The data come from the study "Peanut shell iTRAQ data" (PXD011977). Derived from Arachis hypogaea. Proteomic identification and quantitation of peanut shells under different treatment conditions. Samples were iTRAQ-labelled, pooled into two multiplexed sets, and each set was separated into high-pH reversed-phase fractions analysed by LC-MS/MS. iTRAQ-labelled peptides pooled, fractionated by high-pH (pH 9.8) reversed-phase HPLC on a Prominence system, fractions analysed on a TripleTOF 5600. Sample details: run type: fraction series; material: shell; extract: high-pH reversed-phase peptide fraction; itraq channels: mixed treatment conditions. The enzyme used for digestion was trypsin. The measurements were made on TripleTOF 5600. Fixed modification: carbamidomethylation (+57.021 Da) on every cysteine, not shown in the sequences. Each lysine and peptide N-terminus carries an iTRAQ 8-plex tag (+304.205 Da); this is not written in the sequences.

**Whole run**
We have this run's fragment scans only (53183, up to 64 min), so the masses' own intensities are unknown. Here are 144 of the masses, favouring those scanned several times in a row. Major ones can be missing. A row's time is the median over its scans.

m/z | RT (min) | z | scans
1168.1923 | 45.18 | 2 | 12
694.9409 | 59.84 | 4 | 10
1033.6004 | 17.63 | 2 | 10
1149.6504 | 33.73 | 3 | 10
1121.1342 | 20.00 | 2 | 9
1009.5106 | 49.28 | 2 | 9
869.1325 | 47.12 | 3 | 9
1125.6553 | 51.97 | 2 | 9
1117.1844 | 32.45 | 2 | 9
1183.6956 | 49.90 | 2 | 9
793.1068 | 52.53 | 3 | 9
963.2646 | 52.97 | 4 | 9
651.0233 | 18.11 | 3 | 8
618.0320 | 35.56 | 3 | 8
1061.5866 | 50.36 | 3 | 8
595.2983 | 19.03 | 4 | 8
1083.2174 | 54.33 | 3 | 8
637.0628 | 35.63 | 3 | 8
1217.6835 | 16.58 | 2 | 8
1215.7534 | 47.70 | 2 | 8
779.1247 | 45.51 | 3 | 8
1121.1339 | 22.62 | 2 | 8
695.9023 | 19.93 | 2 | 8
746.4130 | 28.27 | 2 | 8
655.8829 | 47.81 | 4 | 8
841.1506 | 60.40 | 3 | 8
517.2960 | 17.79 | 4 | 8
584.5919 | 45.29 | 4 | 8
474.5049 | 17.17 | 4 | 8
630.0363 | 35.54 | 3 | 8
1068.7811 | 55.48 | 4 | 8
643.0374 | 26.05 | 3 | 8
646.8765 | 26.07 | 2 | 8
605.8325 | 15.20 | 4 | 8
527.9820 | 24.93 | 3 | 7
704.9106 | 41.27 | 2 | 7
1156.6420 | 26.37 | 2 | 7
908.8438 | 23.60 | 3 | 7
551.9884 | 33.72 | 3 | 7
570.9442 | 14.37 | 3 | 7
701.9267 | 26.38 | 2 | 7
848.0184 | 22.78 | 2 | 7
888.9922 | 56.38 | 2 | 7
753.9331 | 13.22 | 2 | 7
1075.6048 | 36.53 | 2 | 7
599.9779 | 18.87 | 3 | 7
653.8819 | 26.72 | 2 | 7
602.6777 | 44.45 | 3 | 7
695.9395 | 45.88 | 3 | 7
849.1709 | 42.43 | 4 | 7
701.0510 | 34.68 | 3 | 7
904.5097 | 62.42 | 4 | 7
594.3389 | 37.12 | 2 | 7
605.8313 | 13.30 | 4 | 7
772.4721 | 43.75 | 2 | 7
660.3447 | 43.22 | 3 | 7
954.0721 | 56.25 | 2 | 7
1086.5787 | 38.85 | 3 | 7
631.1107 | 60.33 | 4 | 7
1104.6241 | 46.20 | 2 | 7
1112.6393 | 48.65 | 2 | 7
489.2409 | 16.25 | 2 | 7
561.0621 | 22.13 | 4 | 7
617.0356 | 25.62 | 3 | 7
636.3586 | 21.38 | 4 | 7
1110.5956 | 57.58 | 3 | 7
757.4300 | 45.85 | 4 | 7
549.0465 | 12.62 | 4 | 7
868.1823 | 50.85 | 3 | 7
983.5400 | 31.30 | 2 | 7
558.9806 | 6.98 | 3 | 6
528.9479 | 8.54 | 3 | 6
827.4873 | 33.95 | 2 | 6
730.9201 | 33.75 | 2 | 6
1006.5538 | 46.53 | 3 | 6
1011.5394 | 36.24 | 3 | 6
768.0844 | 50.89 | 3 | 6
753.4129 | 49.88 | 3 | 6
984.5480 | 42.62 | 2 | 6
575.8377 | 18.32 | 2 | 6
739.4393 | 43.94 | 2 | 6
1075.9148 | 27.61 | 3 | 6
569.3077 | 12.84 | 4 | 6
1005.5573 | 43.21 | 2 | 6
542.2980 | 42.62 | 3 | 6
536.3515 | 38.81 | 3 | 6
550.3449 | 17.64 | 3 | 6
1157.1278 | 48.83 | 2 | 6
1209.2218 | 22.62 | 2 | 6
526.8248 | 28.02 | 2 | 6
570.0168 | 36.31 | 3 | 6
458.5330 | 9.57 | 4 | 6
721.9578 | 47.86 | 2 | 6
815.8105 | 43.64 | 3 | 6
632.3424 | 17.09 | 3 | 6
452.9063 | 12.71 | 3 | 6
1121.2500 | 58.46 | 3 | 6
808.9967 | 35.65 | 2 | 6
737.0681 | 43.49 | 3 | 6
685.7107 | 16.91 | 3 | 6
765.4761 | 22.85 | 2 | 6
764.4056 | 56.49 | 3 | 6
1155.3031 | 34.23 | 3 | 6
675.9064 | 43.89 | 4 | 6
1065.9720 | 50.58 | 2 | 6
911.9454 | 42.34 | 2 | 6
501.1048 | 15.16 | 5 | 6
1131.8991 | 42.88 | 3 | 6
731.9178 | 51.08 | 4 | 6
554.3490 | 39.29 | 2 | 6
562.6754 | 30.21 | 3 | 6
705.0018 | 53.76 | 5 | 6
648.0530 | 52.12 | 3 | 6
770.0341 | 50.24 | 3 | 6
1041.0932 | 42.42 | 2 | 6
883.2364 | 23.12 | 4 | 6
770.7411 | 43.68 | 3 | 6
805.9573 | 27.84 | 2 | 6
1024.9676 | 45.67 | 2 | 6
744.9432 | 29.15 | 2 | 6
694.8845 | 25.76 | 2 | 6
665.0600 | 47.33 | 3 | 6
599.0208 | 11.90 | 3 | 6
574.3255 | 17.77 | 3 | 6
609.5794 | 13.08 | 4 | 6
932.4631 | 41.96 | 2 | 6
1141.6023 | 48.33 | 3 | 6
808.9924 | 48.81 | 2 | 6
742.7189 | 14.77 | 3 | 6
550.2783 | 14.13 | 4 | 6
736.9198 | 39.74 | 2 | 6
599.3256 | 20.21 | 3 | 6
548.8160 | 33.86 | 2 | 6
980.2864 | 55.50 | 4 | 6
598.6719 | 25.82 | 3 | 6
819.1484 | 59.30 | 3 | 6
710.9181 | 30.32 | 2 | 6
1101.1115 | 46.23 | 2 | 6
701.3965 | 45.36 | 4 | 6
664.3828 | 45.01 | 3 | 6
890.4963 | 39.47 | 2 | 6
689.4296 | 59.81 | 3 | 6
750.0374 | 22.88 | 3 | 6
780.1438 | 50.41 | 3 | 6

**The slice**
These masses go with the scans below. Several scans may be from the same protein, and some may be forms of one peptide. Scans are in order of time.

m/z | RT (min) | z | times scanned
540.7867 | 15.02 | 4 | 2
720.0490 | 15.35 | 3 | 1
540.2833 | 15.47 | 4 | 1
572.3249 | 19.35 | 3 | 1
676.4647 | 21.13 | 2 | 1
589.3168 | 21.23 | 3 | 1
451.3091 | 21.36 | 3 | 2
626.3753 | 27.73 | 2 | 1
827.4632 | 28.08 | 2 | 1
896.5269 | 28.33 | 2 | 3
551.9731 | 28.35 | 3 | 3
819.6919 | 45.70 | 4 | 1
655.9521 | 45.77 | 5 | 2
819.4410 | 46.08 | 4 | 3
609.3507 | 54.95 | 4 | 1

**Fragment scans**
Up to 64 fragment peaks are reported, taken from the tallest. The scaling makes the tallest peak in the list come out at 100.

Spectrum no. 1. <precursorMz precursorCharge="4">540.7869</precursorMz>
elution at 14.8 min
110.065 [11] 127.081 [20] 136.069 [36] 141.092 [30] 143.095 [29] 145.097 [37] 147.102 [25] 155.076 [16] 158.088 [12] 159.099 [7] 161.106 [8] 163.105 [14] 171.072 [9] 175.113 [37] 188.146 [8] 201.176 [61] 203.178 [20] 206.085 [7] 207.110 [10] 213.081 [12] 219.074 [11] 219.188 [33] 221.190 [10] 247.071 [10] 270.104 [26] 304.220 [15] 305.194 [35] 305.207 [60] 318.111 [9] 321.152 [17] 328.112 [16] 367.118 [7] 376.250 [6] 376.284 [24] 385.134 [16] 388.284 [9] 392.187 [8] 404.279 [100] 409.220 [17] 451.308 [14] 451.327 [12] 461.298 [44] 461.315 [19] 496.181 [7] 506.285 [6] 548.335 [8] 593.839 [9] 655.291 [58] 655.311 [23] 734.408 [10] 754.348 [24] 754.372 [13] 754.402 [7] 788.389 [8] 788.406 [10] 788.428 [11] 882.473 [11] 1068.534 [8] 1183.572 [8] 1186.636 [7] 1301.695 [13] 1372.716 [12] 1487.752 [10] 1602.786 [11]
Assigned peaks:
ion	m/z
int. DMA	318.11
y2-NH3	321.15
int. PDD	328.11
a1	376.28
int. GPDD	385.13
y3-NH3	392.19
b1	404.28
y3	409.22
b2	461.30
y7 2+	593.84
y5	655.29
y6	754.35
b5	788.41
y7	1186.64
y8	1301.70
y9	1372.72
y10	1487.75
y11	1602.79
ID: VGPDDADKVDMAYR 99%

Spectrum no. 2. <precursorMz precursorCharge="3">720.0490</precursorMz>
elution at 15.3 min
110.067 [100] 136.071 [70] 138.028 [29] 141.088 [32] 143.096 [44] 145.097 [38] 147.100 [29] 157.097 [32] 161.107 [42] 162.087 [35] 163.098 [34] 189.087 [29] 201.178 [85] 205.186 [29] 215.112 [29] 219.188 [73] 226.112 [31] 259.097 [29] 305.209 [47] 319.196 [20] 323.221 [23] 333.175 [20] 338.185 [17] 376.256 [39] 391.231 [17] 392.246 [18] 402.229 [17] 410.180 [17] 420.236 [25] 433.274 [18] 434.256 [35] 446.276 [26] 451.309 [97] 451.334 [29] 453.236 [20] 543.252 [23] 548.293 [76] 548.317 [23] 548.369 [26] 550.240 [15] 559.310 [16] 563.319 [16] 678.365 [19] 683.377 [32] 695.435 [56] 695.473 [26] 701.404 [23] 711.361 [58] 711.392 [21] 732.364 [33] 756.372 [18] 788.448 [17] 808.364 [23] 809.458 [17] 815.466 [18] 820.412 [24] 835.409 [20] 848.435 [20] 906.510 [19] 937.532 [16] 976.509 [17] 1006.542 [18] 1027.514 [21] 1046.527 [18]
Assigned peaks:
ion	m/z
b1	376.26
b2	433.27
b3	548.29
y3	695.44
b4	711.36
b5	848.44
ID: AGDYHGVQDTDPFK 90%

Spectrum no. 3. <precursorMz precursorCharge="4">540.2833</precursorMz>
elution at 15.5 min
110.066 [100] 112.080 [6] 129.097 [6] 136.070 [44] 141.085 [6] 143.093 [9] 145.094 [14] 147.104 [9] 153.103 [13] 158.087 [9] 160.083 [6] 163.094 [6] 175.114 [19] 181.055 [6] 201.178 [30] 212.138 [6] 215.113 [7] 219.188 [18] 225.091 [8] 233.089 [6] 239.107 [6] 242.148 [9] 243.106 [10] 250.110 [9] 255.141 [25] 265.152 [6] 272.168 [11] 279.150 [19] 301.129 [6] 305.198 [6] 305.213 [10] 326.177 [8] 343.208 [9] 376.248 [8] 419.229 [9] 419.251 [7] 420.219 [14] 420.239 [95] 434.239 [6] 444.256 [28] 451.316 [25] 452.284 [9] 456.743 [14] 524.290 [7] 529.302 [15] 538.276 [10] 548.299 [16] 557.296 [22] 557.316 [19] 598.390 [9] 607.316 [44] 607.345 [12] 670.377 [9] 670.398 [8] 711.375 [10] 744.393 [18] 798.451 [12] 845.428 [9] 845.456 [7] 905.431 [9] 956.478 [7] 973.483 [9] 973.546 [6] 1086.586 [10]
The same neutral mass as scan 2, in a different charge state and at about the same time. Shared peaks include that scan's b1, b3 and b4.
Assigned peaks:
ion	m/z
cleaved tag	305.21
b1	376.25
y1	451.32
b3	548.30
y2	598.39
b4	711.38
b6	905.43
ID: AGDYHGVQDTDPFK 90%
Likely interfering peptide: DHLQNYIQTHYTAPR/4 at m/z 541.03, with y3 343.21, y4 444.26, b2 557.30, y5 607.32, b3 670.38, y7 845.43, y8 973.48

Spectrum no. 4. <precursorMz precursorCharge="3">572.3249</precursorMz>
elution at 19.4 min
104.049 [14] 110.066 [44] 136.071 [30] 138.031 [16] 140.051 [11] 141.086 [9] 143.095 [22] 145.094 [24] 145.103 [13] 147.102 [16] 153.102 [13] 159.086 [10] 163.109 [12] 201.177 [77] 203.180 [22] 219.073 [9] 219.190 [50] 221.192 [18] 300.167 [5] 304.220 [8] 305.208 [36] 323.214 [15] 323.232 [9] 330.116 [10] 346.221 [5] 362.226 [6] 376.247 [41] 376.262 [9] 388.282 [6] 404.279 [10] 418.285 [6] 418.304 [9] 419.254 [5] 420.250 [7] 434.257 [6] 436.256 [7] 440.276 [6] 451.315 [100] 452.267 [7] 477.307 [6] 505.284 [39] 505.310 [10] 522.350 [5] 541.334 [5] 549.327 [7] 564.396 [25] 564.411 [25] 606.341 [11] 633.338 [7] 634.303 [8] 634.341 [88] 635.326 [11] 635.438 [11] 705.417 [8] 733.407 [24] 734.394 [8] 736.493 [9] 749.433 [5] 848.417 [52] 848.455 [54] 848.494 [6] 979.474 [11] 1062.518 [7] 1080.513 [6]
Assigned peaks:
ion	m/z
b1	376.25
y5 2+	434.26
y1	451.32
a2	477.31
b2	505.28
y2	564.40
a3	606.34
b3	634.34
y3	635.44
b4	733.41
y4	736.49
b5	848.42
b6	979.47
b7-H2O	1062.52
b7	1080.51
ID: AEEVDMTALK 99%

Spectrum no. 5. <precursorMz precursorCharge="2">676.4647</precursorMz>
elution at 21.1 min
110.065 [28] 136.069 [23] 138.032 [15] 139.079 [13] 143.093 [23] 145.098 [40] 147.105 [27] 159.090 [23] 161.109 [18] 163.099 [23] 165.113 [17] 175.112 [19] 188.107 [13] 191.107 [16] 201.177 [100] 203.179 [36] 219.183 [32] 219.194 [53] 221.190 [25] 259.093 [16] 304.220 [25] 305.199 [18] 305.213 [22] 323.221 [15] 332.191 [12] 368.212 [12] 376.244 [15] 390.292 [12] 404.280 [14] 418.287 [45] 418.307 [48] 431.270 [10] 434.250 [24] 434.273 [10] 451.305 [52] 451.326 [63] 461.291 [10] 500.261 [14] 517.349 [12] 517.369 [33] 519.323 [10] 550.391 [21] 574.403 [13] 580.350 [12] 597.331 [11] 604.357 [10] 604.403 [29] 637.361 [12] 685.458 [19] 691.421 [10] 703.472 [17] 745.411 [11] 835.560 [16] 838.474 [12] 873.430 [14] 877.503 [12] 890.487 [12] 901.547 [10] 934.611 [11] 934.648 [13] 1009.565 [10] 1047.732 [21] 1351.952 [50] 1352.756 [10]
Assigned peaks:
ion	m/z
cleaved tag	305.21
y5 2+	418.29
b1	418.31
y1	451.33
b2	517.37
y2	550.39
b3	604.40
b4-H2O	685.46
b4	703.47
y5	835.56
ID: LVSVVVK 99%

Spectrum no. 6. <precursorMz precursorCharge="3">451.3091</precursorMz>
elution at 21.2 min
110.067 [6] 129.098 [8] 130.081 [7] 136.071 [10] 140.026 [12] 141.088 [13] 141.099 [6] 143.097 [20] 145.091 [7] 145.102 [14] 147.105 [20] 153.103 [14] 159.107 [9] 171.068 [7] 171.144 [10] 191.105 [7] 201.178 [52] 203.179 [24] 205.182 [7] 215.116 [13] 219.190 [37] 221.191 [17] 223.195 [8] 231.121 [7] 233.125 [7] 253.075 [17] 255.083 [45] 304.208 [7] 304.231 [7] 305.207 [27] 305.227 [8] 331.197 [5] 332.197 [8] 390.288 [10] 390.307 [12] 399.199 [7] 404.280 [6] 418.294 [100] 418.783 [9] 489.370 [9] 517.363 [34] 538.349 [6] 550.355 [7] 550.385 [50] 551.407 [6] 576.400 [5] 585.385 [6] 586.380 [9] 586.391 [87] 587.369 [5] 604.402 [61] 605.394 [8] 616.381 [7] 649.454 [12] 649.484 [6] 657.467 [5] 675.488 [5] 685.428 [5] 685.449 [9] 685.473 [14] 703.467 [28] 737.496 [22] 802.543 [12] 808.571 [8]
The same neutral mass as scan 5, at another charge and at about the same time. Recurring here: that scan's b2, b3, b4 and y2.
Assigned peaks:
ion	m/z
a1	390.31
b1	418.29
a2	489.37
b2	517.36
y2	550.39
a3	576.40
b3-H2O	586.39
b3	604.40
y3	649.45
b4-H2O	685.45
b4	703.47
b5	802.54
ID: LVSVVVK 90%

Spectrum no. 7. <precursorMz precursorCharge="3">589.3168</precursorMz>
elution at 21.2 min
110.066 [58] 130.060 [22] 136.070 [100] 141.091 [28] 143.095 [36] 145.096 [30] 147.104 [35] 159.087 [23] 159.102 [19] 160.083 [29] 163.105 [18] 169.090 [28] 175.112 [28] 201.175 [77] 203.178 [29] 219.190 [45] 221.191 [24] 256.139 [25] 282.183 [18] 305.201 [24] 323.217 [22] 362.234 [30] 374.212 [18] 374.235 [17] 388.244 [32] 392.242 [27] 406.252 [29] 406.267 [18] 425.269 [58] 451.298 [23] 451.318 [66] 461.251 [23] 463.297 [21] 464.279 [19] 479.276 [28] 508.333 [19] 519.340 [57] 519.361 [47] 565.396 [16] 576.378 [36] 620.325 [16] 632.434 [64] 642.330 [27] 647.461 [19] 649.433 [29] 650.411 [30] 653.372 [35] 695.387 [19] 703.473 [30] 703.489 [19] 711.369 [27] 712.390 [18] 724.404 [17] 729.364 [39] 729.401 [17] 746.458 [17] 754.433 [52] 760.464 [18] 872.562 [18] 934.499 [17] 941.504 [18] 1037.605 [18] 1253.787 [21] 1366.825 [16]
Assigned peaks:
ion	m/z
b1	392.24
y3	425.27
b2	479.28
b3	642.33
y5	653.37
b4-H2O	711.37
b4	729.36
y6	754.43
ID: SSYSPWTLDHIR 99%

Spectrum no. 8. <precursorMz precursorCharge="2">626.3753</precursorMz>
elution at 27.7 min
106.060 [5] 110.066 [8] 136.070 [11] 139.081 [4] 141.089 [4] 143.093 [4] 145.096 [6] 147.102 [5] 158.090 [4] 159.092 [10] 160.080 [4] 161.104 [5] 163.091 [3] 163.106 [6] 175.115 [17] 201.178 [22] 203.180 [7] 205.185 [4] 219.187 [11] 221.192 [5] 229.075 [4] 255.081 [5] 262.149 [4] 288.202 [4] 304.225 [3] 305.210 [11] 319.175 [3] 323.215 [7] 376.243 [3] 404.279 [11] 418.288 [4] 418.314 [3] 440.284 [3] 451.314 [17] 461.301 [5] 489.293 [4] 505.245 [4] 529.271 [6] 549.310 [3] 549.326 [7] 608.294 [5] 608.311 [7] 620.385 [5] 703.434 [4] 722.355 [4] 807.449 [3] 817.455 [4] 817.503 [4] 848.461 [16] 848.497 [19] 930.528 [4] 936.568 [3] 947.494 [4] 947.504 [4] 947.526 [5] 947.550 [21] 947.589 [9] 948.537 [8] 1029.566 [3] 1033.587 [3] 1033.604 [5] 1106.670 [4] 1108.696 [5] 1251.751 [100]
Assigned peaks:
ion	m/z
y1-NH3	158.09
y2	288.20
cleaved tag	305.21
b1	404.28
b2	461.30
y4	549.31
b4	703.43
y7	848.46
b6-NH3	947.50
ID: VGIENFIR 90%

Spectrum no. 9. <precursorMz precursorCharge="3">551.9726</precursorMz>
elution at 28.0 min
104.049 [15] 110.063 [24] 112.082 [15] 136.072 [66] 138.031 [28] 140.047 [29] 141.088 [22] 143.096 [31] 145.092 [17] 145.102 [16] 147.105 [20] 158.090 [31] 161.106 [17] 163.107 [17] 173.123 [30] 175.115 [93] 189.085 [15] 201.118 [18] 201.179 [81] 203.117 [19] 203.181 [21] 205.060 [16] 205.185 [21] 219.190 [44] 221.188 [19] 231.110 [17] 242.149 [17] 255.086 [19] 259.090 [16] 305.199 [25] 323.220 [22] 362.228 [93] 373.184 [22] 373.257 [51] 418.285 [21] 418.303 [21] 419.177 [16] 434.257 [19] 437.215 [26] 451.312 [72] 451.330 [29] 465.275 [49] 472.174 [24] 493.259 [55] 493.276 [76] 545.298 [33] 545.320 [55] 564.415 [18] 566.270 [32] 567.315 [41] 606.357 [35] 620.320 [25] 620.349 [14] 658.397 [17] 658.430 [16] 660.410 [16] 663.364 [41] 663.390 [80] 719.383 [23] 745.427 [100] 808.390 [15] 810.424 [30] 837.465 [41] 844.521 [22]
Assigned peaks:
ion	m/z
y1-NH3	158.09
b1	362.23
y3	373.26
a2	465.28
b2	493.28
y5	545.30
b3	606.36
y6	658.40
b4	663.39
y7	745.43
b5	810.42
ID: GMIGM[Oxidation]VSIGDVVR 99%

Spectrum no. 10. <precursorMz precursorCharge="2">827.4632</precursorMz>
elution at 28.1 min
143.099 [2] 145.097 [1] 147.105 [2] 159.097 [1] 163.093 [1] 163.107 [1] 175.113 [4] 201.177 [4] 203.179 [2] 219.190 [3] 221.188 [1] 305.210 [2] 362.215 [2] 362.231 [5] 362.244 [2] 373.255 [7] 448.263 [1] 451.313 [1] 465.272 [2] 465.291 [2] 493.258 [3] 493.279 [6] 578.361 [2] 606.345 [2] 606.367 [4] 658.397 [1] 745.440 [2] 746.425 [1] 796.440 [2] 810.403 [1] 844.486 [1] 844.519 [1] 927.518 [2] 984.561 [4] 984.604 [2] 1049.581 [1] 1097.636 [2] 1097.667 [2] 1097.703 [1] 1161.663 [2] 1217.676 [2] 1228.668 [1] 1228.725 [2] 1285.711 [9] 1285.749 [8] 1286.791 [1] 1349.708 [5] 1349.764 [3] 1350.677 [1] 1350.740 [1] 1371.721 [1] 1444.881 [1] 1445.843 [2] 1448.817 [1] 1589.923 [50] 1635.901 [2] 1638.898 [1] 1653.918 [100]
Same neutral mass as scan 9, in a different charge state and at about the same time. Recurring here: that scan's b1, b2, b3, y3 and y6.
Assigned peaks:
ion	m/z
b1	362.23
y3	373.26
a2	465.27
b2	493.28
a3	578.36
b3	606.37
y6	658.40
b5	810.40
y8	844.49
y11-CH4SO	1097.64
y12-CH4SO	1228.67
ID: GMIGM[Oxidation]VSIGDVVR 90%

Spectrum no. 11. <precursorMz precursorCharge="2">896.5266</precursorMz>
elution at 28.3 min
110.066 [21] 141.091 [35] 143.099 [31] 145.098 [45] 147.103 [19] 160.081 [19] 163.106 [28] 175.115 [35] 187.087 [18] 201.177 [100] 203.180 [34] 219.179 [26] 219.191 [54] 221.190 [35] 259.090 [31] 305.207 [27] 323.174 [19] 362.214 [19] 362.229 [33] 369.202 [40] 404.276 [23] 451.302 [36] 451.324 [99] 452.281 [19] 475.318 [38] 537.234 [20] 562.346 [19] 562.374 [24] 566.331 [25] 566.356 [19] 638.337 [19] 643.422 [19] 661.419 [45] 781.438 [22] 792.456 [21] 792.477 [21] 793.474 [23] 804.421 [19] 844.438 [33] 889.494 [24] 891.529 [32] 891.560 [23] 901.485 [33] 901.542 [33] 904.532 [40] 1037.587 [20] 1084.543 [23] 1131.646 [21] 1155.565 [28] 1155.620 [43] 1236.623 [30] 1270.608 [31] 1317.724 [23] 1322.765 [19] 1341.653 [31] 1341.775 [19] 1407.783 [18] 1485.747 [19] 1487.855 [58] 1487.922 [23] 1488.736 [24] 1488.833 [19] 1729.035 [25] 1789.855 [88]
Assigned peaks:
ion	m/z
b1	362.23
y1	451.32
b2	475.32
b3	562.35
y2	566.36
b4	661.42
b5	792.46
b6	891.53
y5	901.49
y9	1317.72
ID: GISVMVFSTDK 99%

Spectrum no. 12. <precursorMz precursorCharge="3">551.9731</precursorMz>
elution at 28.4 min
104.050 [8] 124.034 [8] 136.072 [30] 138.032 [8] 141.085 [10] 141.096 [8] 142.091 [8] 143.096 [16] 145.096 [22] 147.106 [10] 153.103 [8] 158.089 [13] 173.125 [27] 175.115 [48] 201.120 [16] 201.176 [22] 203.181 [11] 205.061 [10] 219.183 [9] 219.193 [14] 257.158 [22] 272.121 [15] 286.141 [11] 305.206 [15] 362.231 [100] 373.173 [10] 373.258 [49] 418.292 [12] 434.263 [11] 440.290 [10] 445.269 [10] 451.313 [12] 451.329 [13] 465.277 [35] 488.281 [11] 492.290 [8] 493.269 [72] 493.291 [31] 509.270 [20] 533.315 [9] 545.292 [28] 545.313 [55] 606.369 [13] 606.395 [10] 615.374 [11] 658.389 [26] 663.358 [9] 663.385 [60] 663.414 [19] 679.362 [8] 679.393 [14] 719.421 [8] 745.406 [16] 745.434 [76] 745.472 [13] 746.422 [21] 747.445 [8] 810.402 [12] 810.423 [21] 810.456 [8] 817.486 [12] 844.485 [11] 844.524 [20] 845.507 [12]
The same precursor as scan 9 and at about the same time. Shared peaks include scan 9's b1, b2, b3, b4, b5, y3, y6 and y7.
Assigned peaks:
ion	m/z
immonium M	104.05
y1-NH3	158.09
y1	175.12
y2-NH3	257.16
int. IGD	286.14
b1	362.23
int. SIGD	373.17
y3	373.26
a2	465.28
y4	488.28
b2	493.27
y5	545.31
b3	606.37
y6	658.39
b4	663.39
y7	745.43
b5-CH4SO	746.42
b5	810.42
y8	844.49
ID: GMIGM[Oxidation]VSIGDVVR 99%

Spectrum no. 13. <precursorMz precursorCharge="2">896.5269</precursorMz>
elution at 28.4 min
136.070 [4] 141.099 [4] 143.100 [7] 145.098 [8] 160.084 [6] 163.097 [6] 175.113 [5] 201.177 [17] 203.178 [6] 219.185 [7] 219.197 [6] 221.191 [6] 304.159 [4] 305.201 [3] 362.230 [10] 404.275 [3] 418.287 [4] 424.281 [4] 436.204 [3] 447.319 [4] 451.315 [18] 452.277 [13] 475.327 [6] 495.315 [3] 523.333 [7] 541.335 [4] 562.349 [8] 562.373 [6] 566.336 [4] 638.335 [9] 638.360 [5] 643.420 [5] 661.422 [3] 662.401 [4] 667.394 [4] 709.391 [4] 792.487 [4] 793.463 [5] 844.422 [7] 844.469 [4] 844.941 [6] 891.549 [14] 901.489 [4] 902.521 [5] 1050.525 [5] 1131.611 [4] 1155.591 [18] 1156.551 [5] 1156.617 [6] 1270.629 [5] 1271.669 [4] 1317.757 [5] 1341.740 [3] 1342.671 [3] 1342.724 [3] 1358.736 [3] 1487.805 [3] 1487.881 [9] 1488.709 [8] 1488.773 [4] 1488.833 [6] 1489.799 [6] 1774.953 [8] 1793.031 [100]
Same precursor as scan 11 and at about the same time. Recurring here: that scan's b1, b2, b3, b4, y1 and y5.
Assigned peaks:
ion	m/z
b1	362.23
a2	447.32
y1	451.32
b2	475.33
b3	562.35
y2	566.34
b4-H2O	643.42
b4	661.42
y3	667.39
y5	901.49
y7	1131.61
ID: GISVMVFSTDK 90%

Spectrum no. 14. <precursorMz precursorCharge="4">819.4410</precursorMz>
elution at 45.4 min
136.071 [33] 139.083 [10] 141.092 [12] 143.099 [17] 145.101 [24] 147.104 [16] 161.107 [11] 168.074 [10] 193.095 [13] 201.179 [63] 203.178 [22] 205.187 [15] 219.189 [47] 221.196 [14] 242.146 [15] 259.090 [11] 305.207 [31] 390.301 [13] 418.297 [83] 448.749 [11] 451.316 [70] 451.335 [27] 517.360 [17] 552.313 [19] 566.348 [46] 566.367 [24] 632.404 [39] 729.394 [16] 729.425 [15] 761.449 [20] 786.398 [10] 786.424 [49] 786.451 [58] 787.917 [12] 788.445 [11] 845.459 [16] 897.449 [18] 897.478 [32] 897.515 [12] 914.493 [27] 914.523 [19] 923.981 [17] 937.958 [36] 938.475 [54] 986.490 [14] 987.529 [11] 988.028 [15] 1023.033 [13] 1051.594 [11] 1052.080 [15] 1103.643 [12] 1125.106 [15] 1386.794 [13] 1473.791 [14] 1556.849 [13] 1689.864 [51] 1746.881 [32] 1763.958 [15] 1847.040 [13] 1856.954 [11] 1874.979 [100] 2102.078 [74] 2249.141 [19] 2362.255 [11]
Assigned peaks:
ion	m/z
a1	390.30
b1	418.30
y5-H2O 2+	448.75
y1	451.32
b2	517.36
b6 2+	552.31
y2	566.35
b3	632.40
y3	729.39
b4	761.45
y4	786.42
b10 2+	787.92
y5-NH3	897.45
y5	914.49
b9	1473.79
b13-NH3	1856.95
ID: IVDEWRPWSTNGQVAGFIQGYDK 99%

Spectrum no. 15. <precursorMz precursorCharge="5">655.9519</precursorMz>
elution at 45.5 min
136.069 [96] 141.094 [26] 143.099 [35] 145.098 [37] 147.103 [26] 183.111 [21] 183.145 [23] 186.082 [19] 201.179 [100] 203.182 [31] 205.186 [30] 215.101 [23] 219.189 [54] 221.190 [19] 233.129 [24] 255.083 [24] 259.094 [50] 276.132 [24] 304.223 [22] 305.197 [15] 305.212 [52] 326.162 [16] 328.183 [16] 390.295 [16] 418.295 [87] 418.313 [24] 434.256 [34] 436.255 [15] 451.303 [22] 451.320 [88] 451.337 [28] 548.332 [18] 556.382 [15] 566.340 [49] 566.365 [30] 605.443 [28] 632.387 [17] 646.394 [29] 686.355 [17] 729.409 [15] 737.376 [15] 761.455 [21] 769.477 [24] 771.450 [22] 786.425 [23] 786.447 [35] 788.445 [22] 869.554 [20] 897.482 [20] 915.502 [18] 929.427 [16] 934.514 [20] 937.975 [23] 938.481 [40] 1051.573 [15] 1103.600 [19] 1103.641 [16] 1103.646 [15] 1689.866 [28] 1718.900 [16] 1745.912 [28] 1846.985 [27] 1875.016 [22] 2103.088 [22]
Compared with scan 14, the neutral mass is about 0.99 Da heavier. Recurring here: scan 14's b1, y1, y2, y3 and y4.
Assigned peaks:
ion	m/z
int. AGF	276.13
cleaved tag	305.21
a1	390.30
b1	418.30
y1	451.32
y2-H2O	548.33
y2	566.34
b3	632.39
y3	729.41
y4	786.43
b13 2+	937.98
b13 2+ isotope	938.48
b6	1103.60
b11	1689.87
ID: IVDEWRPWSTN[Deamidated]GQVAGFIQGYDK 85%

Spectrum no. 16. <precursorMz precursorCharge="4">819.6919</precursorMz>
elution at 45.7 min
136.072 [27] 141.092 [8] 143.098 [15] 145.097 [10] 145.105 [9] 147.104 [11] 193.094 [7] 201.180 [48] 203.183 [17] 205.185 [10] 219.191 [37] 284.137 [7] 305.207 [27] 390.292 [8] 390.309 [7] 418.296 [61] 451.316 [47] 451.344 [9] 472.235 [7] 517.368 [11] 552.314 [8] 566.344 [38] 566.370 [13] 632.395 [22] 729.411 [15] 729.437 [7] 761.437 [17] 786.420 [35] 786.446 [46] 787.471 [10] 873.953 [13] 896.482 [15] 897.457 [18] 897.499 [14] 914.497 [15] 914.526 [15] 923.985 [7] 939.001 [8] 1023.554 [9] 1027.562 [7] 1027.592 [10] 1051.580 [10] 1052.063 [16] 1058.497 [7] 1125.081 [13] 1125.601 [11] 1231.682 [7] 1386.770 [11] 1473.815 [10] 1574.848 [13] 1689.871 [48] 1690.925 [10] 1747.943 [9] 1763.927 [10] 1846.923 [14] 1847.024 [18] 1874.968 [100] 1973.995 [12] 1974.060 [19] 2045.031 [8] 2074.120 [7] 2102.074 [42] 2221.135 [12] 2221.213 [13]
The same neutral mass as scan 15, in a different charge state and at about the same time. The peaks in common include that scan's b1, b3, b11, y1, y2, y3 and y4.
Assigned peaks:
ion	m/z
a1	390.31
b1	418.30
y1	451.32
int. EWR	472.24
b2	517.37
b6 2+	552.31
y2	566.34
b3	632.40
y3	729.41
b4	761.44
y4	786.42
b12 2+	873.95
y5-H2O	896.48
y5-NH3	897.46
y5	914.50
y6	1027.56
b17 2+	1125.08
y8	1231.68
b8	1386.77
b9	1473.82
b10	1574.85
b11	1689.87
b13	1874.97
b14	1974.00
b15	2045.03
b16	2102.07
ID: IVDEWRPWSTN[Deamidated]GQVAGFIQGYDK 95%

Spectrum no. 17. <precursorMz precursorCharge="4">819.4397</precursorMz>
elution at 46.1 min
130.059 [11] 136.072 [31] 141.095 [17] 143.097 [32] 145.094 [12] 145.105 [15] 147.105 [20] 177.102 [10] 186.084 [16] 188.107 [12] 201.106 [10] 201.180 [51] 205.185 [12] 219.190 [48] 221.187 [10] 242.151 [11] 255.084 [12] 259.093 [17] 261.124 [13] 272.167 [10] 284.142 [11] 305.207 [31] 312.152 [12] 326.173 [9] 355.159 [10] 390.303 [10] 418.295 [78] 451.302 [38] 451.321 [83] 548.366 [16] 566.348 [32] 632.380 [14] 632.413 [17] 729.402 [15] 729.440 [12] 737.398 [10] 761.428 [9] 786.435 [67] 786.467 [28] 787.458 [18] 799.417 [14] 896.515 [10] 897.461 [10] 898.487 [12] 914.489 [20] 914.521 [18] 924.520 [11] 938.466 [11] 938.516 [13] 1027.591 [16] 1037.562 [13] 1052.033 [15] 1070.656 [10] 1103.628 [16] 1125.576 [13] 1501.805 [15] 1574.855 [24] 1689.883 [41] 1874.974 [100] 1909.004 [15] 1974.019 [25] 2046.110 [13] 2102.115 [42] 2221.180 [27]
Same precursor as scan 14. Recurring here: that scan's b1, y1, y2, y3, y4 and y5.
Assigned peaks:
ion	m/z
a1	390.30
b1	418.30
y1	451.32
y2	566.35
b3	632.38
y3	729.40
b9 2+	737.40
b4	761.43
y4	786.44
y5-NH3	897.46
y5	914.49
y6	1027.59
b6	1103.63
b10	1574.86
ID: IVDEWRPWSTNGQVAGFIQGYDK 99%

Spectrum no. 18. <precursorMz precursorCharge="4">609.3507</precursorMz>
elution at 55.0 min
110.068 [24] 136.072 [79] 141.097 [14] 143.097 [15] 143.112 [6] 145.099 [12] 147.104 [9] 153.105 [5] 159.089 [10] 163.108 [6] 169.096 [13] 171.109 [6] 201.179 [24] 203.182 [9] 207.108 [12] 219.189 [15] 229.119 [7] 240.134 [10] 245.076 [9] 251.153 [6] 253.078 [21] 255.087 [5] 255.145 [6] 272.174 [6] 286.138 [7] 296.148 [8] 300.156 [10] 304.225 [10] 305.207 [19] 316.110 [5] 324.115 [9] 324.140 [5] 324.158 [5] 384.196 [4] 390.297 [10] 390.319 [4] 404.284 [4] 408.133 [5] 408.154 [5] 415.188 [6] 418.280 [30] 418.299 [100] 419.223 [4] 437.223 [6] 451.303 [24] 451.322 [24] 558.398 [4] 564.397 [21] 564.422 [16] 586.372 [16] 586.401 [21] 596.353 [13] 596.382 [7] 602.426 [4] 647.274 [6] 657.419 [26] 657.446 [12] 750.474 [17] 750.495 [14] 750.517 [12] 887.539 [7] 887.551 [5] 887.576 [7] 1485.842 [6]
Assigned peaks:
ion	m/z
immonium W	159.09
int. PAA	240.13
int. DAV	286.14
int. AVE	300.16
a1	390.30
b1	418.30
y1	451.32
a3	558.40
y2	564.40
b4	657.42
y3	750.47
y4	887.54
y10	1485.84
ID: LPAAYEDAVEALHWIK 90%

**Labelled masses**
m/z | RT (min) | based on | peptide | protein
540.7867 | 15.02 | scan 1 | VGPDDADKVDMAYR | Alanine--tRNA ligase (A0A445A7V3)
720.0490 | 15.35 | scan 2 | AGDYHGVQDTDPFK | Alpha/beta hydrolase fold-3 domain-containing protein (A0A444YXZ4)
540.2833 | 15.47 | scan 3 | AGDYHGVQDTDPFK | Alpha/beta hydrolase fold-3 domain-containing protein (A0A444YXZ4)
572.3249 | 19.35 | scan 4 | AEEVDMTALK | SAM domain-containing protein (A0A444Z6F5)
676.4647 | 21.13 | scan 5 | LVSVVVK | Alanine--tRNA ligase (A0A445A7V3)
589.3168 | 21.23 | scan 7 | SSYSPWTLDHIR | SAM domain-containing protein (A0A444Z6F5)
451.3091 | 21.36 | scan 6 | LVSVVVK | Alanine--tRNA ligase (A0A445A7V3)
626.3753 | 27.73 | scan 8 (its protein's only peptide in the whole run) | VGIENFIR | Arf-GAP domain-containing protein (A0A444Y4L8) (rests on one peptide)
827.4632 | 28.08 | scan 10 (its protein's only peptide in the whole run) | GMIGM[Oxidation]VSIGDVVR | CBS domain-containing protein (A0A444YBV0) (rests on one peptide)
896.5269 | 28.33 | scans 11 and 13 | GISVMVFSTDK | Alanine--tRNA ligase (A0A445A7V3)
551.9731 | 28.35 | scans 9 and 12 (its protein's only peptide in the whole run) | GMIGM[Oxidation]VSIGDVVR | CBS domain-containing protein (A0A444YBV0) (rests on one peptide)
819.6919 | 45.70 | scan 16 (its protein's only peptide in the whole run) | IVDEWRPWSTN[Deamidated]GQVAGFIQGYDK | Carboxypeptidase (A0A444XDS2) (rests on one peptide)
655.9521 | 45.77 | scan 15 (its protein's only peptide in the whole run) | IVDEWRPWSTN[Deamidated]GQVAGFIQGYDK | Carboxypeptidase (A0A444XDS2) (rests on one peptide)
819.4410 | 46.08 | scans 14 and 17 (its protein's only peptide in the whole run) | IVDEWRPWSTNGQVAGFIQGYDK | Carboxypeptidase (A0A444XDS2) (rests on one peptide)
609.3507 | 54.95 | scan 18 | LPAAYEDAVEALHWIK | Alpha/beta hydrolase fold-3 domain-containing protein (A0A444YXZ4)

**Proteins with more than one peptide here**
- Scans 1, 5, 6, 11 and 13: 3 peptides of Alanine--tRNA ligase (Ahy_B03g067845, A0A445A7V3). These scans cover residues 340-353, 406-412 and 967-977 of its 1048 residues.
- Scans 2, 3 and 18: 2 peptides of Alpha/beta hydrolase fold-3 domain-containing protein (Ahy_B05g074119, A0A444YXZ4). These scans cover residues 161-176 and 334-347 of its 353 residues.
- Scans 4 and 7: 2 peptides of SAM domain-containing protein (Ahy_B05g078159, A0A444Z6F5). These scans cover residues 155-166 and 289-298 of its 330 residues.